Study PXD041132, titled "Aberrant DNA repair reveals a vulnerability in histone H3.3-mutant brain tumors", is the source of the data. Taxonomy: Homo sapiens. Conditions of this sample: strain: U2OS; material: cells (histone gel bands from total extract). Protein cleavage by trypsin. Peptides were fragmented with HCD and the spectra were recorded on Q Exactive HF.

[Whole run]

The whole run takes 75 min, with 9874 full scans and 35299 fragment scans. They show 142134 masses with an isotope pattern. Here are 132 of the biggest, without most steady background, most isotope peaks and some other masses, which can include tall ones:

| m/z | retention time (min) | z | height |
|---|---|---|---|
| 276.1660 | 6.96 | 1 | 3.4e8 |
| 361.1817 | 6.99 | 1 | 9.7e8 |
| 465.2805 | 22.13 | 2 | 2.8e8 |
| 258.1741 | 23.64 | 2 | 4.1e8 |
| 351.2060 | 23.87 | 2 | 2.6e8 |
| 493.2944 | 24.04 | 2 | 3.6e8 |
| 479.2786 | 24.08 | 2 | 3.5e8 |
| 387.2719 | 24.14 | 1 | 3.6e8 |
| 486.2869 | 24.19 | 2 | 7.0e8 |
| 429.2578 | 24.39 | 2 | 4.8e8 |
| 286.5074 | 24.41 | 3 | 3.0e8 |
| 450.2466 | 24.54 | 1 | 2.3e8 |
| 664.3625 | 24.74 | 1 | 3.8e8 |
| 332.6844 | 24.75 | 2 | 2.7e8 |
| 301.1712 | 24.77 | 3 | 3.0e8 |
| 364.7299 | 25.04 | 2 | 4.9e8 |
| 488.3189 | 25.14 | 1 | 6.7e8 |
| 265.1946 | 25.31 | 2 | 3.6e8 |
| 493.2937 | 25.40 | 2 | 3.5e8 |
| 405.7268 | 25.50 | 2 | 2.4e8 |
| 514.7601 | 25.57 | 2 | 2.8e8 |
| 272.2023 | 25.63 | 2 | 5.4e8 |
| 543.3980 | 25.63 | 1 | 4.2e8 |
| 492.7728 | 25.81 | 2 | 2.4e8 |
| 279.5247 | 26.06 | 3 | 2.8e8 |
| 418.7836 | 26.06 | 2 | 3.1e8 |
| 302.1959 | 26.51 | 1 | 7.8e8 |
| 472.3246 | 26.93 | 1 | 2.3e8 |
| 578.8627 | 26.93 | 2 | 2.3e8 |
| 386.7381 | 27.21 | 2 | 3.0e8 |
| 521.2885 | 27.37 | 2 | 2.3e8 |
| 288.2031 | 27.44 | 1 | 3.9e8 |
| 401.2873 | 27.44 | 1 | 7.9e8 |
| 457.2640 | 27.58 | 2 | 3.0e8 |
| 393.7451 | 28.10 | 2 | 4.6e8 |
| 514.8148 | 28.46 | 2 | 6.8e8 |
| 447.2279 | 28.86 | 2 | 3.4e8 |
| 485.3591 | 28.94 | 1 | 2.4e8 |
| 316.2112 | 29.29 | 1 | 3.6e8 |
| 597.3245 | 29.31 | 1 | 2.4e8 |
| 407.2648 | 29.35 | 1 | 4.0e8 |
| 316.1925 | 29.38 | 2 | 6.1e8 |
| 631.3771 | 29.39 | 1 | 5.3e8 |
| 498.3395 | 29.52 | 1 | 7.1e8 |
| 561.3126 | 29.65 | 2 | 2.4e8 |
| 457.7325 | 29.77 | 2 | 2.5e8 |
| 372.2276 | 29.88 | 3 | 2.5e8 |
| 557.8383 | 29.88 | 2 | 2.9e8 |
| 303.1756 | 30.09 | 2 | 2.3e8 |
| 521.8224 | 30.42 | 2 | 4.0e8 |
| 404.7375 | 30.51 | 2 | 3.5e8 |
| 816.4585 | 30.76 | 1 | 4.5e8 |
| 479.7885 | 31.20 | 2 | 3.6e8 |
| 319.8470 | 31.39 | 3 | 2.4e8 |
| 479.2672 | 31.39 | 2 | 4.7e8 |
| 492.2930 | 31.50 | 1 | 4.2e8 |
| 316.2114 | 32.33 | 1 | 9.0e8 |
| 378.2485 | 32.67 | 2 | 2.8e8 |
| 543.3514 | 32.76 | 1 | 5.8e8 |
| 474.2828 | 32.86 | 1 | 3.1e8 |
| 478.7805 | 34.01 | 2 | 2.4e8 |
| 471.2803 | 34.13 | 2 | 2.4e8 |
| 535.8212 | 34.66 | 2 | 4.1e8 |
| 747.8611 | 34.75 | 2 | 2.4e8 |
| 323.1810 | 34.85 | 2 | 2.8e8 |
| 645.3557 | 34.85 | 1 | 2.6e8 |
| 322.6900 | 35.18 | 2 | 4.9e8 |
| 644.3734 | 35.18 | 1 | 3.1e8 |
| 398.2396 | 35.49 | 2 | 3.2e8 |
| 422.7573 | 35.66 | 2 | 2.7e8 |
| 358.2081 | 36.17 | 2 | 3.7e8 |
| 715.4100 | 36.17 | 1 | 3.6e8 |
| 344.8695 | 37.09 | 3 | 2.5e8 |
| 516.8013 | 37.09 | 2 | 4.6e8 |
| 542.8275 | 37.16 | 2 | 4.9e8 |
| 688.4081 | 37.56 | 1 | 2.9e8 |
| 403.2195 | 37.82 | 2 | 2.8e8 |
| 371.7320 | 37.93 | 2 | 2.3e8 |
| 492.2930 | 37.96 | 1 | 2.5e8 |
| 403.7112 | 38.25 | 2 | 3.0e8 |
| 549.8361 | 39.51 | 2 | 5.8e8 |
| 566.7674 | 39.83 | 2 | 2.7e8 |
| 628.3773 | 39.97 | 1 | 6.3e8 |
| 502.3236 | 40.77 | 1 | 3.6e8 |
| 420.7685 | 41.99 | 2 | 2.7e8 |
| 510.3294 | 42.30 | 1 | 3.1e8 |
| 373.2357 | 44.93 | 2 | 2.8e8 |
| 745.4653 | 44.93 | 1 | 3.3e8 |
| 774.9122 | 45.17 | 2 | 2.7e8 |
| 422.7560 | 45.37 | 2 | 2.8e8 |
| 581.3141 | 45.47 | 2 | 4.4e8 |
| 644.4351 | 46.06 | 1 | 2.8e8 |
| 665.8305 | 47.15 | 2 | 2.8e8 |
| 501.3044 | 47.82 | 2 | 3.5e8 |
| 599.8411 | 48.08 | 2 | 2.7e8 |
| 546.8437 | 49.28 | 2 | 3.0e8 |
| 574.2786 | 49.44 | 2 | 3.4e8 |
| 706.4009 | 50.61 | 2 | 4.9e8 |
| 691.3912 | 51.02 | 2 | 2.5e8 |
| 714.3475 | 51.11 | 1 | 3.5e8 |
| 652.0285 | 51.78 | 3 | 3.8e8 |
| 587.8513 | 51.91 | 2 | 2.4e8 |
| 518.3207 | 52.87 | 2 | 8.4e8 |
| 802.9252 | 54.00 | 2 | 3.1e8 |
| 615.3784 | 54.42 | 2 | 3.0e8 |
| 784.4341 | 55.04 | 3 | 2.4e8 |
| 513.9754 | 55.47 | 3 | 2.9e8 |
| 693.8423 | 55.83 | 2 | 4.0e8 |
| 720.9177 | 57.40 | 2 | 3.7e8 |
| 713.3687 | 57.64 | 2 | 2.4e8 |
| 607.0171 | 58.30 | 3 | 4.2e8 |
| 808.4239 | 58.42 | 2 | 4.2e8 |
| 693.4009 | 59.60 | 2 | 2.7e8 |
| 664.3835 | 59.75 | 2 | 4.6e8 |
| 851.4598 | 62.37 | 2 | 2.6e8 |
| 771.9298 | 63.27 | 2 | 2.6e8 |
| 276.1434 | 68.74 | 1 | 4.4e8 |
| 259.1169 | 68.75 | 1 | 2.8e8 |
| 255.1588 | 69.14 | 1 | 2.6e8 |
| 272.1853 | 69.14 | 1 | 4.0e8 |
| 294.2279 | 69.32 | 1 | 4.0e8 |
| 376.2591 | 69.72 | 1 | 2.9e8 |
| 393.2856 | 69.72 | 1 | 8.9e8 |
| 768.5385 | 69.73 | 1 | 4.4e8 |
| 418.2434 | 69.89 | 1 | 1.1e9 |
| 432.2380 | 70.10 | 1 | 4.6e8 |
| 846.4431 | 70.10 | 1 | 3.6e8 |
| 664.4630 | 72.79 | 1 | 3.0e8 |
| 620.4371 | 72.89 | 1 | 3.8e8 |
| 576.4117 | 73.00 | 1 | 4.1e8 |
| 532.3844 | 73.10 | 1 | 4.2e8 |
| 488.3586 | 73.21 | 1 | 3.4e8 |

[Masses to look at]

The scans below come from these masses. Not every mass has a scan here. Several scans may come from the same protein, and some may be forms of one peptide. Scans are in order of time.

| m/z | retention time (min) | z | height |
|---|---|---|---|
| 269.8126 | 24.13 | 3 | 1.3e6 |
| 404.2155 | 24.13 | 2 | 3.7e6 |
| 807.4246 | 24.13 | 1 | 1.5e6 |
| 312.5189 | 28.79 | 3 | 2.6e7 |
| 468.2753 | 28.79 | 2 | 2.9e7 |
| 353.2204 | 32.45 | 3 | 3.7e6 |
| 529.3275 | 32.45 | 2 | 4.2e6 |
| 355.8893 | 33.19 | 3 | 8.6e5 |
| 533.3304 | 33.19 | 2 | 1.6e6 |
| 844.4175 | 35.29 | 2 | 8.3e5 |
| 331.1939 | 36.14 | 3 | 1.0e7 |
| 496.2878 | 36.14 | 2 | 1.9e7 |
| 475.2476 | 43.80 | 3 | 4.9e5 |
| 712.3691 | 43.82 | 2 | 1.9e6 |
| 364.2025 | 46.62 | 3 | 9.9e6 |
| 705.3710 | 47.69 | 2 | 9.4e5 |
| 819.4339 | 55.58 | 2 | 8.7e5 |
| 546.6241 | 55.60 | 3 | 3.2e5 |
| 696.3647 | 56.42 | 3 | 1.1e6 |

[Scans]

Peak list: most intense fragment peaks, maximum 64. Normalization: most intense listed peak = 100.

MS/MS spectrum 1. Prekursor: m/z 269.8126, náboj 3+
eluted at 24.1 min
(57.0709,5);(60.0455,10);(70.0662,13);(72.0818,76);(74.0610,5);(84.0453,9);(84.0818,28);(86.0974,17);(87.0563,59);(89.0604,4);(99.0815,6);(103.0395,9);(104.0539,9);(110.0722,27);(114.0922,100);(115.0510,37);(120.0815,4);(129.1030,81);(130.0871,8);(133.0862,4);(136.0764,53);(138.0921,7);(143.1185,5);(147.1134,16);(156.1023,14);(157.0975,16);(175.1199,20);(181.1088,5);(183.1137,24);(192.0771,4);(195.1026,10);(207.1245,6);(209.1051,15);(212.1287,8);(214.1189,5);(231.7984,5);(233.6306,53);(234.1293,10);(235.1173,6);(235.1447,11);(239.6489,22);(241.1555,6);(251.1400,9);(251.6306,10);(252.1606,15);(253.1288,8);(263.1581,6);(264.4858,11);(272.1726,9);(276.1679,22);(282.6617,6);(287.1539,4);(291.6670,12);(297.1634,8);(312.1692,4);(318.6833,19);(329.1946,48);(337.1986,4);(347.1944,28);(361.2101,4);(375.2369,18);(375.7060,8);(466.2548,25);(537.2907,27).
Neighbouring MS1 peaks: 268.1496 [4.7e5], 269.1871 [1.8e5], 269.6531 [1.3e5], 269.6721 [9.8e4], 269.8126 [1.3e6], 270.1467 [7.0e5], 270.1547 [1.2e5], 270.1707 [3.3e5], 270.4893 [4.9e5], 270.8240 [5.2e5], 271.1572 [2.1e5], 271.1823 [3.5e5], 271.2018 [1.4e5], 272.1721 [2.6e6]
What each peak is:
- 175.1199: y1 +R
- 272.1726: y2 +P
- 329.1946: y3 +G
- 466.2548: y4 +H
- 233.6306: y4^2
- 537.2907: y5 +A
- 318.6833: y6^2 +V
- 347.1944: y7^2 +G
- 231.7984: y7^3
- 375.7060: y8^2 +G
- 115.0510: b2 +GG
- 312.1692: y3-NH3
- 253.1288: b4-H2O
- 87.0563: a2
- 129.1030: internal GV-CO
- 157.0975: internal GV
- 181.1088: internal AH-CO
- 209.1051: internal AH
- 214.1189: internal GGV
- 70.0662: imm. P
- 72.0818: imm. V
- 110.0722: imm. H
Proposed peptide: GGGVAHGPR (99%)
Source protein: Large ribosomal subunit protein uL4m (MRPL4, Q9BYD3)

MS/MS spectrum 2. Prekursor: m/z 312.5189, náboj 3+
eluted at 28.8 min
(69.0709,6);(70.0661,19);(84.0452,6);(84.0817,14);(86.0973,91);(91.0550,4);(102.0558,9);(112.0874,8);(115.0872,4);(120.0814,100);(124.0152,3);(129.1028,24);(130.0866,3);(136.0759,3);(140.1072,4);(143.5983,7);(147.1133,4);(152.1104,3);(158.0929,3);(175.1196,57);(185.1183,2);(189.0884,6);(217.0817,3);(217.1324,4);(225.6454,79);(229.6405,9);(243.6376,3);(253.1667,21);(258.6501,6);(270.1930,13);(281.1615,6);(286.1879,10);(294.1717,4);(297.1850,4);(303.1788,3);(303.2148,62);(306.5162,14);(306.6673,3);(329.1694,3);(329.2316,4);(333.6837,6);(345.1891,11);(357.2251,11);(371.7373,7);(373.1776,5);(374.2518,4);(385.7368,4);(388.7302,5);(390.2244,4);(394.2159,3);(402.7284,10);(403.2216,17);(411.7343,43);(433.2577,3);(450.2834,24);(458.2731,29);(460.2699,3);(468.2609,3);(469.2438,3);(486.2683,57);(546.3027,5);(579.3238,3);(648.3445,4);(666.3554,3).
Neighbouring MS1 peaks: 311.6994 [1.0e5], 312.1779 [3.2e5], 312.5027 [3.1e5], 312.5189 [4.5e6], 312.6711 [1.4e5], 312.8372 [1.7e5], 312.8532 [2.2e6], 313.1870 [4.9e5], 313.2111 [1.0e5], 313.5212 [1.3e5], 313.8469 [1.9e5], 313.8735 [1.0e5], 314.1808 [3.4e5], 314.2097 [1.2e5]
What each peak is:
- 175.1196: y1 +R
- 303.2148: y2 +K
- 152.1104: y2^2
- 450.2834: y3 +F
- 225.6454: y3^2
- 579.3238: y4 +E
- 666.3554: y5 +S
- 333.6837: y5^2
- 411.7343: y6^2 +R
- 270.1930: b2 +IR
- 357.2251: b3 +S
- 486.2683: b4 +E
- 243.6376: b4^2
- 158.0929: y1-NH3
- 286.1879: y2-NH3
- 143.5983: y2-NH3^2
- 433.2577: y3-NH3
- 217.1324: y3-NH3^2
- 281.1615: y4-H2O^2
- 648.3445: y5-H2O
- 402.7284: y6-H2O^2
- 403.2216: y6-NH3^2
- 253.1667: b2-NH3
- 468.2609: b4-H2O
- 469.2438: b4-NH3
- 329.2316: a3
- 458.2731: a4
- 306.5162: precursor-H2O^3
- 189.0884: internal SE-CO
- 217.0817: internal SE
- 84.0452: imm. E-H2O
- 84.0817: imm. K-NH3
- 86.0973: imm. L/I
- 102.0558: imm. E
- 112.0874: imm. R-NH3
- 120.0814: imm. F
Proposed peptide: IRSEFKR (99%)
Source protein: Annexin A2 (ANXA2, P07355) (or a close relative)

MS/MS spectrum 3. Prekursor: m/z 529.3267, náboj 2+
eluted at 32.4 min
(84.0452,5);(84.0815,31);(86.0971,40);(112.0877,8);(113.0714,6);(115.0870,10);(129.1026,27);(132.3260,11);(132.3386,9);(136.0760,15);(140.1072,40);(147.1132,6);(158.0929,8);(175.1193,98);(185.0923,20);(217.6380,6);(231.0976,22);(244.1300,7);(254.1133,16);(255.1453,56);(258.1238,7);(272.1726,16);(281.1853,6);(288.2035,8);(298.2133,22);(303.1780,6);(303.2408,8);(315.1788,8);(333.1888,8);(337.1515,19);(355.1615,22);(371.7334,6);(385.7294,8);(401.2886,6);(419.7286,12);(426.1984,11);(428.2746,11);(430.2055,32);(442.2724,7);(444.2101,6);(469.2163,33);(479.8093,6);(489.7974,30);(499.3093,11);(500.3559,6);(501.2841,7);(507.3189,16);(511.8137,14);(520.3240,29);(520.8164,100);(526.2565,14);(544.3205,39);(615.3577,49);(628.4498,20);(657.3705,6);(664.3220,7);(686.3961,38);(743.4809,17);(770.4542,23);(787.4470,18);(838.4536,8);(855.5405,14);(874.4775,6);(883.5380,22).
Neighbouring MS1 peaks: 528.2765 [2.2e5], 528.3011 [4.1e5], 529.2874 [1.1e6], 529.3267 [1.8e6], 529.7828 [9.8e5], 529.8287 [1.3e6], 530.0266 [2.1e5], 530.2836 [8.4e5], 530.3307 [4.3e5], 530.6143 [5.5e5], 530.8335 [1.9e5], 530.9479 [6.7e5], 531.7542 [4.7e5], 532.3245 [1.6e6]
What each peak is:
- 175.1193: y1 +R
- 288.2035: y2 +I
- 401.2886: y3 +L
- 500.3559: y4 +V
- 628.4498: y5 +K
- 743.4809: y6 +D
- 315.1788: b3 +GTR
- 430.2055: b4 +D
- 657.3705: b6 +KV
- 770.4542: b7 +L
- 385.7294: b7^2
- 883.5380: b8 +I
- 442.2724: b8^2
- 158.0929: y1-NH3
- 855.5405: a8
- 520.3240: precursor-H2O^2
- 520.8164: precursor-NH3^2
- 84.0815: imm. K-NH3
- 86.0971: imm. L/I
- 112.0877: imm. R-NH3
Proposed peptide: GTRDKVLIR (99%)
Source protein: Annexin A2 (ANXA2, P07355) (or a close relative)

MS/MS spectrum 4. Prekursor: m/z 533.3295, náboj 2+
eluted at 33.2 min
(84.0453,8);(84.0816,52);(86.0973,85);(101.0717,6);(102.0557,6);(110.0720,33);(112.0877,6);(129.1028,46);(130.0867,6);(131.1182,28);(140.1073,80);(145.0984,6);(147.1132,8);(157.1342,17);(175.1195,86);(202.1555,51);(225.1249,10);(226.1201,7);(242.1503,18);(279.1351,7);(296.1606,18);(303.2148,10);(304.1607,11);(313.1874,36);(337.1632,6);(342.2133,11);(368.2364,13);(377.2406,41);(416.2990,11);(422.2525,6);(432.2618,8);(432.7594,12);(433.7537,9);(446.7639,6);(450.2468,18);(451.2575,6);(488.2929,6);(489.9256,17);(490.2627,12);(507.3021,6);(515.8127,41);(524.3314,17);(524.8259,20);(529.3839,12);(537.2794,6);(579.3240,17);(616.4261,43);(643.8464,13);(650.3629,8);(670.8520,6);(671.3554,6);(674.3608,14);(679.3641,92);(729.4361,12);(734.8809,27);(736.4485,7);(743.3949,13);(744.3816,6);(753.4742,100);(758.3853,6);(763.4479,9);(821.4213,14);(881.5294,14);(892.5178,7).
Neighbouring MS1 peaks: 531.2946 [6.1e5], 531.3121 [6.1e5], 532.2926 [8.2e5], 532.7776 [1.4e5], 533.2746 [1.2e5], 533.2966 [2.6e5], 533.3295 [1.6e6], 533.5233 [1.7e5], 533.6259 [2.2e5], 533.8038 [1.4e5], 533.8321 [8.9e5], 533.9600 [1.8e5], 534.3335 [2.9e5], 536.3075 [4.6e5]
What each peak is:
- 175.1195: y1 +R
- 303.2148: y2 +K
- 416.2990: y3 +L
- 529.3839: y4 +L
- 753.4742: y6 +HS
- 377.2406: y6^2
- 881.5294: y7 +Q
- 313.1874: b2 +K[Propionyl]Q
- 450.2468: b3 +H
- 537.2794: b4 +S
- 650.3629: b5 +L
- 763.4479: b6 +L
- 736.4485: y6-NH3
- 368.2364: y6-H2O^2
- 432.2618: y7-H2O^2
- 432.7594: y7-NH3^2
- 296.1606: b2-NH3
- 157.1342: a1
- 422.2525: a3
- 524.3314: precursor-H2O^2
- 84.0453: imm. Q-NH3
- 84.0816: imm. K-NH3
- 86.0973: imm. L/I
- 101.0717: imm. Q
- 110.0720: imm. H
- 112.0877: imm. R-NH3
Proposed peptide: K[Propionyl]QHSLLKR (90%)
Source protein: Small ribosomal subunit protein uS19 (RPS15, P62841)

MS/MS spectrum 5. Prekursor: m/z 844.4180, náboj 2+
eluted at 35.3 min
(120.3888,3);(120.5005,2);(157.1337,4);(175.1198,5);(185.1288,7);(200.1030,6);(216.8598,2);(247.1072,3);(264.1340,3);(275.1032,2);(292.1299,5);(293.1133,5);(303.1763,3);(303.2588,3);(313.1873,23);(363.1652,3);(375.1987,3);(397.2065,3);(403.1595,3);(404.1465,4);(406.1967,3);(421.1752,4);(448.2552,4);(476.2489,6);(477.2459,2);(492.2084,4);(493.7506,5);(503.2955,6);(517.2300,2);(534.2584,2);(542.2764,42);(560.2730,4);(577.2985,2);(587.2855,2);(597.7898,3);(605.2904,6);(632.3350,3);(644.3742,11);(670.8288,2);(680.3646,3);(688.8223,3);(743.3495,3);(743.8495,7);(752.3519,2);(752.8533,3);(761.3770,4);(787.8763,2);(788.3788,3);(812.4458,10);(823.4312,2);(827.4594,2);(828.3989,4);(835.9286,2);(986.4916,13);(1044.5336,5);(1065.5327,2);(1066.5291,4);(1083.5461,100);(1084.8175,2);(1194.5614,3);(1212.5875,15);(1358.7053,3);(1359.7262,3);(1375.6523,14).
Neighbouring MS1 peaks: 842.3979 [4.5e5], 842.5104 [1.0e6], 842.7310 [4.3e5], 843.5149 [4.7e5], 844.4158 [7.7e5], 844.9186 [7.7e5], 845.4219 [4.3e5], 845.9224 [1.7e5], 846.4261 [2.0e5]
What each peak is:
- 375.1987: y3 +RAE
- 503.2955: y4 +K
- 632.3350: y5 +E
- 761.3770: y6 +E
- 986.4916: y8 +PQ
- 493.7506: y8^2
- 1083.5461: y9 +P
- 542.2764: y9^2
- 1212.5875: y10 +E
- 1375.6523: y11 +Y
- 752.3519: y12^2 +Q
- 787.8763: y13^2 +A
- 185.1288: b2 +LA
- 313.1873: b3 +Q
- 476.2489: b4 +Y
- 605.2904: b5 +E
- 1065.5327: y9-H2O
- 1066.5291: y9-NH3
- 597.7898: y10-H2O^2
- 743.3495: y12-H2O^2
- 743.8495: y12-NH3^2
- 587.2855: b5-H2O
- 157.1337: a2
- 448.2552: a4
- 577.2985: a5
- 200.1030: internal AQ
- 264.1340: internal QY-CO
- 275.1032: internal YE-H2O
- 292.1299: internal QY
- 293.1133: internal YE
- 363.1652: internal AQY
- 403.1595: internal QYE-H2O
- 421.1752: internal QYE
- 492.2084: internal AQYE
- 752.8533: y12^2 13C
- 788.3788: y13^2 13C
Proposed peptide: LAQYEPPQEEKRAE (99%)
Source protein: c-Myc-binding protein (MYCBP, Q99417)

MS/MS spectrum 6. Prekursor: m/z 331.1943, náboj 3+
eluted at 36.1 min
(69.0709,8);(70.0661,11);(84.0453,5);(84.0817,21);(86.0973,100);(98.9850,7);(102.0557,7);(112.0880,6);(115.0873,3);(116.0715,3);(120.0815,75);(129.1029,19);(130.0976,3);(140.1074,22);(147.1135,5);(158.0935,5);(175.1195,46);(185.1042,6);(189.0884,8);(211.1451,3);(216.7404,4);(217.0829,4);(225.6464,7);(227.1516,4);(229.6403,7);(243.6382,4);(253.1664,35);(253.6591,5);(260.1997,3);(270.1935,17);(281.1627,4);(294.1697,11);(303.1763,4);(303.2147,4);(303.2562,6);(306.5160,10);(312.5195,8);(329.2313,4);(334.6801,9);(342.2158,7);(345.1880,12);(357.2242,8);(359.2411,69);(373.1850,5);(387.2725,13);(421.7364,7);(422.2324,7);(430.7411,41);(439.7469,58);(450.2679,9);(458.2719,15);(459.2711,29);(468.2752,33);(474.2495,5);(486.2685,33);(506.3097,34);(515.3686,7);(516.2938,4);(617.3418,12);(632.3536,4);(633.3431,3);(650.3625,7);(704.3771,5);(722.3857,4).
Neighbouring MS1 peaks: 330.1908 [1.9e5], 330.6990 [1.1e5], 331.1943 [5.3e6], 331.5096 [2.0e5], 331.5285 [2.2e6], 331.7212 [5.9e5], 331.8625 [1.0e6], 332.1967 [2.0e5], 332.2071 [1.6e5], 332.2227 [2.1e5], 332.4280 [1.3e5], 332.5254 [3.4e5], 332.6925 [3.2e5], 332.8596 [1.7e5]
Against scan 2, the neutral mass is about 56.03 Da heavier. The peaks in common include that scan's b2, b3, b4, b4^2 and y1. Moved by the same mass, divided by the ion's charge: scan 2's y2 to 359.2411, y3 to 506.3097, y3^2 to 253.6591, y5 to 722.3857, y6^2 to 439.7469.
What each peak is:
- 175.1195: y1 +R
- 359.2411: y2 +K[Propionyl]
- 506.3097: y3 +F
- 253.6591: y3^2
- 722.3857: y5 +SE
- 439.7469: y6^2 +R
- 270.1935: b2 +IR
- 357.2242: b3 +S
- 486.2685: b4 +E
- 243.6382: b4^2
- 633.3431: b5 +F
- 158.0935: y1-NH3
- 342.2158: y2-NH3
- 617.3418: y4-H2O
- 704.3771: y5-H2O
- 430.7411: y6-H2O^2
- 253.1664: b2-NH3
- 329.2313: a3
- 458.2719: a4
- 189.0884: internal SE-CO
- 217.0829: internal SE
- 373.1850: internal RSE
- 84.0453: imm. E-H2O
- 86.0973: imm. L/I
- 102.0557: imm. E
- 112.0880: imm. R-NH3
- 120.0815: imm. F
Proposed peptide: IRSEFK[Propionyl]R (90%)
Source protein: Annexin A2 (ANXA2, P07355) (or a close relative)

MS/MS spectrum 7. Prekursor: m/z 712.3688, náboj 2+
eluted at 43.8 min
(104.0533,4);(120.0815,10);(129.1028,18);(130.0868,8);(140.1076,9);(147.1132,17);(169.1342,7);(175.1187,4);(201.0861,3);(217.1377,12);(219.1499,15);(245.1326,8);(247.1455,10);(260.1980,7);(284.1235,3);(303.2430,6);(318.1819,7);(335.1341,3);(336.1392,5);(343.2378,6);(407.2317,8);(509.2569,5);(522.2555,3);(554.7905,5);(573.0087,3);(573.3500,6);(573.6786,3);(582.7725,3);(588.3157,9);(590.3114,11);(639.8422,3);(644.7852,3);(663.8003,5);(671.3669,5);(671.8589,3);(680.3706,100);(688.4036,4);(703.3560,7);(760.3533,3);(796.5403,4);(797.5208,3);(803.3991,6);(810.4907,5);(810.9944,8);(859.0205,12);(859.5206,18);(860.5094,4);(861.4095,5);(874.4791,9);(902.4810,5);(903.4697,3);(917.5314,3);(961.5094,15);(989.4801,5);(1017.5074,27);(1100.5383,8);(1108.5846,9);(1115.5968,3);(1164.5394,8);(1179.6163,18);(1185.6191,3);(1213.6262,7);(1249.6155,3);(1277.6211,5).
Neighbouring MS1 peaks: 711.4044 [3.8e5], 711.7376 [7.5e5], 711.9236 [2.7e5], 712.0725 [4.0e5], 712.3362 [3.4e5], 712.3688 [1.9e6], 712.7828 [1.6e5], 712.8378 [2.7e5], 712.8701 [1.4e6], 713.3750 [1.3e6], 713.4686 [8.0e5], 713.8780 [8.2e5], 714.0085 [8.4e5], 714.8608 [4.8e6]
What each peak is:
- 147.1132: y1 +K
- 260.1980: y2 +L
- 407.2317: y3 +M[Oxidation]
- 522.2555: y4 +D
- 1179.6163: y10
- 590.3114: y10^2
- 245.1326: b2 +IM
- 803.3991: b7
- 902.4810: b8 +V
- 1017.5074: b9 +D
- 509.2569: b9^2
- 1164.5394: b10 +M[Oxidation]
- 582.7725: b10^2
- 1277.6211: b11 +L
- 129.1028: y1-H2O
- 130.0868: y1-NH3
- 343.2378: y3-CH4SO
- 1100.5383: b10-CH4SO
- 1213.6262: b11-CH4SO
- 217.1377: a2
- 874.4791: a8
- 680.3706: precursor-CH4SO^2
- 703.3560: precursor-H2O^2
- 104.0533: imm. M
Proposed peptide: IMVSRSEVDM[Oxidation]LK (99%)
Source protein: Annexin A2 (ANXA2, P07355) (or a close relative)

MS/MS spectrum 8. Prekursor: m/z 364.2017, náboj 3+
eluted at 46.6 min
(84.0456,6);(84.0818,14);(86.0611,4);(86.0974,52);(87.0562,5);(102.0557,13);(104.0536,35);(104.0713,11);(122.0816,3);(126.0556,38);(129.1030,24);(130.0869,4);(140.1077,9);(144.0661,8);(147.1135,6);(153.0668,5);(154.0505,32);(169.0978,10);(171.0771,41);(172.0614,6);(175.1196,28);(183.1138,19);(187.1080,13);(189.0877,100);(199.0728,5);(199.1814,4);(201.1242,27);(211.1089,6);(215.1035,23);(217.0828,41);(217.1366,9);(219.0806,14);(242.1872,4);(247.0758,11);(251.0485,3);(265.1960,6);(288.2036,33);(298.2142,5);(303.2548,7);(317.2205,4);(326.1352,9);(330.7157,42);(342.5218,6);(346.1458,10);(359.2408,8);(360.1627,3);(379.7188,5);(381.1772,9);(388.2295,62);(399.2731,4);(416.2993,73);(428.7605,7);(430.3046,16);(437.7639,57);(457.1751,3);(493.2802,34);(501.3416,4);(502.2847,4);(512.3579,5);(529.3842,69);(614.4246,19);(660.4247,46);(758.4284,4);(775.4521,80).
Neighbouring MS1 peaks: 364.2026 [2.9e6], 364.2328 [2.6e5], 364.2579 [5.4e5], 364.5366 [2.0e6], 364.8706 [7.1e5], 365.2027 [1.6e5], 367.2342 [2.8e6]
What each peak is:
- 175.1196: y1 +R
- 288.2036: y2 +I
- 416.2993: y3 +K
- 529.3842: y4 +L
- 265.1960: y4^2
- 660.4247: y5 +M
- 330.7157: y5^2
- 775.4521: y6 +D
- 388.2295: y6^2
- 437.7639: y7^2 +V
- 502.2847: y8^2 +E
- 217.0828: b2 +SE
- 399.2731: y3-NH3
- 512.3579: y4-NH3
- 758.4284: y6-NH3
- 379.7188: y6-NH3^2
- 428.7605: y7-H2O^2
- 493.2802: y8-H2O^2
- 199.0728: b2-H2O
- 189.0877: a2
- 187.1080: internal VD-CO
- 215.1035: internal VD
- 219.0806: internal DM-CO
- 242.1872: internal LK
- 247.0758: internal DM
- 346.1458: internal VDM
- 360.1627: internal DML
- 84.0456: imm. E-H2O
- 84.0818: imm. K-NH3
- 86.0974: imm. L/I
- 102.0557: imm. E
- 104.0536: imm. M
Proposed peptide: SEVDMLKIR (99%)
Source protein: Annexin A2 (ANXA2, P07355) (or a close relative)

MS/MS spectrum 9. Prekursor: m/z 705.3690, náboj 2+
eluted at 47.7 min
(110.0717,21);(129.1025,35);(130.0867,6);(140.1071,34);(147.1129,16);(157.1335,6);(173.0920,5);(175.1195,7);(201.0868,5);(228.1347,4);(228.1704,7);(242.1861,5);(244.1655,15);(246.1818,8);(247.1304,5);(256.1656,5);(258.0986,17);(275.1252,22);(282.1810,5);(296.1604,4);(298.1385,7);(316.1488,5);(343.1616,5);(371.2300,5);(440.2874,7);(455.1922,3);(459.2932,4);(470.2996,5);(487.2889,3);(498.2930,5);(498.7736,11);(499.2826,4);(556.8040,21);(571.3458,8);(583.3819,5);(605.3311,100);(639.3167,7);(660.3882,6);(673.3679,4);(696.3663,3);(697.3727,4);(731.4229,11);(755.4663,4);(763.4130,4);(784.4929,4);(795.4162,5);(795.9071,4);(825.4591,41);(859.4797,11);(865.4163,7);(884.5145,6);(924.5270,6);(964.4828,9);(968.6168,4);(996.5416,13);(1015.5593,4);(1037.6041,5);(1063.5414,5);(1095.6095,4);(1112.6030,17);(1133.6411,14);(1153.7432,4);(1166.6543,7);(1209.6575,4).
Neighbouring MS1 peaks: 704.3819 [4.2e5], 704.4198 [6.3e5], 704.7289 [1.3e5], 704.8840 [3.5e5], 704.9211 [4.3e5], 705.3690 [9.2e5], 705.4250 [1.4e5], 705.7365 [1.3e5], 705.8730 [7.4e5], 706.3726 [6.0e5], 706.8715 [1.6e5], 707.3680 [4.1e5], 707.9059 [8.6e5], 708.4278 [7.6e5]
What each peak is:
- 147.1129: y1 +K
- 246.1818: y2 +V
- 571.3458: y5 +PEV
- 755.4663: y6 +K[Propionyl]
- 884.5145: y7 +E
- 1015.5593: y8 +M
- 1112.6030: y9 +P
- 556.8040: y9^2
- 1209.6575: y10 +P
- 605.3311: y10^2
- 201.0868: b2 +EA
- 298.1385: b3 +P
- 129.1025: y1-H2O
- 130.0867: y1-NH3
- 228.1704: y2-H2O
- 173.0920: a2
- 696.3663: precursor-H2O^2
- 639.3167: internal PPMEK[Propionyl]
Proposed peptide: EAPPMEK[Propionyl]PEVVK (90%)
Source protein: Small ribosomal subunit protein uS19 (RPS15, P62841)

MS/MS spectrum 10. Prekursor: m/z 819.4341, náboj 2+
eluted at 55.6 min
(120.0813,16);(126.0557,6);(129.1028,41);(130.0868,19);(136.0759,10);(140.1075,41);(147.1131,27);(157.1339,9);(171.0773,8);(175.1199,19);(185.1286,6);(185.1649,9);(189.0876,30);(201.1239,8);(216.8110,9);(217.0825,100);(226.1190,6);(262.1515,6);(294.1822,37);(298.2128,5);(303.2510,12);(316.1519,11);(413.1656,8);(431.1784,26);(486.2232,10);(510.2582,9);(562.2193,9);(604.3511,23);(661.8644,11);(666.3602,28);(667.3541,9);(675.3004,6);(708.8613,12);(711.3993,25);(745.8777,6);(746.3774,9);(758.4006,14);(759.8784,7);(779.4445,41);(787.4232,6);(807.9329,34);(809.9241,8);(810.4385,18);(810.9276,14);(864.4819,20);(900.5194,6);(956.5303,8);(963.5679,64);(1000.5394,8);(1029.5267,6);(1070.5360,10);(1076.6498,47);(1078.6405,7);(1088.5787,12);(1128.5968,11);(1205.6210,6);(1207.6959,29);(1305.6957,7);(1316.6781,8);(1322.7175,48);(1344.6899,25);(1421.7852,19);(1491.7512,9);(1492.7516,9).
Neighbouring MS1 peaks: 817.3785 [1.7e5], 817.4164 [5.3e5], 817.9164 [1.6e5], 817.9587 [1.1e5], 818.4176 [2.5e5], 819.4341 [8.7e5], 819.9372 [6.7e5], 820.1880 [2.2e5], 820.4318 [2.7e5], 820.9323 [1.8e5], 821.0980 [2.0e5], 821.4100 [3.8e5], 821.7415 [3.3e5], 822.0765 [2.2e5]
Against scan 8, the neutral mass is about 547.27 Da heavier. The peaks in common include that scan's b2. Shifted by that mass, divided by the ion's charge: scan 8's y3 to 963.5679 (y7 here), y4 to 1076.6498 (y8 here), y5 to 1207.6959 (y9 here), y5^2 to 604.3511 (y9^2 here), y6 to 1322.7175 (y10 here).
What each peak is:
- 147.1131: y1 +K
- 294.1822: y2 +F
- 510.2582: y4 +SE
- 666.3602: y5 +R
- 779.4445: y6 +I
- 963.5679: y7 +K[Propionyl]
- 1076.6498: y8 +L
- 1207.6959: y9 +M
- 604.3511: y9^2
- 1322.7175: y10 +D
- 661.8644: y10^2
- 1421.7852: y11 +V
- 711.3993: y11^2
- 217.0825: b2 +SE
- 316.1519: b3 +V
- 431.1784: b4 +D
- 562.2193: b5 +M
- 675.3004: b6 +L
- 1344.6899: b11
- 1491.7512: b12 +F
- 746.3774: b12^2
- 129.1028: y1-H2O
- 130.0868: y1-NH3
- 1305.6957: y10-NH3
- 413.1656: b4-H2O
- 189.0876: a2
- 810.4385: precursor-H2O^2
- 810.9276: precursor-NH3^2
- 298.2128: internal LK[Propionyl]
- 120.0813: imm. F
- 1492.7516: b12 13C
Proposed peptide: SEVDMLK[Propionyl]IRSEFK (90%)
Source protein: Annexin A2 (ANXA2, P07355) (or a close relative)

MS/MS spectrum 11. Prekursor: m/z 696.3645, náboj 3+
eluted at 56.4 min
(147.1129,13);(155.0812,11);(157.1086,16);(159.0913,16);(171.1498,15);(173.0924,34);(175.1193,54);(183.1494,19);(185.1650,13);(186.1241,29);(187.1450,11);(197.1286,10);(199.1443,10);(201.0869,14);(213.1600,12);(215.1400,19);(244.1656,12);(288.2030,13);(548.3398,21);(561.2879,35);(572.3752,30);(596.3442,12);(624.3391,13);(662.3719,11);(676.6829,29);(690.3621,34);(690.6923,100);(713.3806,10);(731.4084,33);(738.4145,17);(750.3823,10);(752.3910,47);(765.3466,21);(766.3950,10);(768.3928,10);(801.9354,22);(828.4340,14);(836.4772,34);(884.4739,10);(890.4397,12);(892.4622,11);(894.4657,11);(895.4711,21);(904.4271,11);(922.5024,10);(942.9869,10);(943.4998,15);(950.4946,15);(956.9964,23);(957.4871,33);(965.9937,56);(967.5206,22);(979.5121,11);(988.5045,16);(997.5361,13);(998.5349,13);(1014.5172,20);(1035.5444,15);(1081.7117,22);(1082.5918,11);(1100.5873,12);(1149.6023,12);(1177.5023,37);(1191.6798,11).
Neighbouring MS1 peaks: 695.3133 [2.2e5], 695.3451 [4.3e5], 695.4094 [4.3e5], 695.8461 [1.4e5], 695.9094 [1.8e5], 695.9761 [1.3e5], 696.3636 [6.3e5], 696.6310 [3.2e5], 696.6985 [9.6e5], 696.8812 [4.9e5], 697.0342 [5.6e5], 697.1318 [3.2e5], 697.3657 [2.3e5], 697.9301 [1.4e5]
What each peak is:
- 175.1193: y1 +R
- 765.3466: y6
- 561.2879: y9^2 +SLR
- 768.3928: y12^2 +WVE
- 965.9937: y16^2
- 738.4145: b6
- 828.4340: b14^2
- 892.4622: b15^2 +Q
- 956.9964: b16^2 +E
- 157.1086: y1-H2O
- 904.4271: y7-NH3
- 957.4871: y16-NH3^2
- 1035.5444: b9-H2O
- 1149.6023: b10-NH3
- 690.3621: precursor-H2O^3
- 690.6923: precursor-NH3^3
- 159.0913: imm. W
Proposed peptide: RPVQAWVESLRGFEQER (99%)
Source protein: Large ribosomal subunit protein uL4m (MRPL4, Q9BYD3)

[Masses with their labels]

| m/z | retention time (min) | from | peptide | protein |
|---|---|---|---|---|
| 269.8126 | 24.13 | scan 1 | GGGVAHGPR | MRPL4 |
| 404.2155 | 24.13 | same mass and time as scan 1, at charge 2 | GGGVAHGPR | MRPL4 |
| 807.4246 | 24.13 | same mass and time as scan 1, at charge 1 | GGGVAHGPR | MRPL4 |
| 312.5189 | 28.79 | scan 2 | IRSEFKR | ANXA2 (or a close relative) |
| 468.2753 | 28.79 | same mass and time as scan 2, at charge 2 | IRSEFKR | ANXA2 (or a close relative) |
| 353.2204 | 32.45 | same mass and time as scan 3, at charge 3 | GTRDKVLIR | ANXA2 (or a close relative) |
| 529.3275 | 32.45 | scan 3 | GTRDKVLIR | ANXA2 (or a close relative) |
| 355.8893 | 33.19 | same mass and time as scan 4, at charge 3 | K[Propionyl]QHSLLKR | RPS15 |
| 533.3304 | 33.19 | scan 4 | K[Propionyl]QHSLLKR | RPS15 |
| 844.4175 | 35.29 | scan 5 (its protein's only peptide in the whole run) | LAQYEPPQEEKRAE | MYCBP (rests on one peptide) |
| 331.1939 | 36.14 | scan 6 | IRSEFK[Propionyl]R | ANXA2 (or a close relative) |
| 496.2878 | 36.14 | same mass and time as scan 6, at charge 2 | IRSEFK[Propionyl]R | ANXA2 (or a close relative) |
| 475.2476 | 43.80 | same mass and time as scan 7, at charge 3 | IMVSRSEVDM[Oxidation]LK | ANXA2 (or a close relative) |
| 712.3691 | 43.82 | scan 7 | IMVSRSEVDM[Oxidation]LK | ANXA2 (or a close relative) |
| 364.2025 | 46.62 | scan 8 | SEVDMLKIR | ANXA2 (or a close relative) |
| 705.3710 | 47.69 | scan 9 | EAPPMEK[Propionyl]PEVVK | RPS15 |
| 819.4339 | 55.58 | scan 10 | SEVDMLK[Propionyl]IRSEFK | ANXA2 (or a close relative) |
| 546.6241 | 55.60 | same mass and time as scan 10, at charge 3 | SEVDMLK[Propionyl]IRSEFK | ANXA2 (or a close relative) |
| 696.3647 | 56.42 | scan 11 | RPVQAWVESLRGFEQER | MRPL4 |

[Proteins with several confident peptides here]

- Scans 1 and 11: 2 peptides of Large ribosomal subunit protein uL4m (MRPL4, Q9BYD3). These scans cover residues 60-76 and 148-156 of its 311 residues.
- Scans 2, 3, 6, 7, 8 and 10: 5 peptides of Annexin A2 (ANXA2, P07355). These scans cover residues 282-309 of its 339 residues. Each could also come from a close relative.
- Scans 4 and 9: 2 peptides of Small ribosomal subunit protein uS19 (RPS15, P62841). These scans cover residues 52-59 and 66-77 of its 145 residues.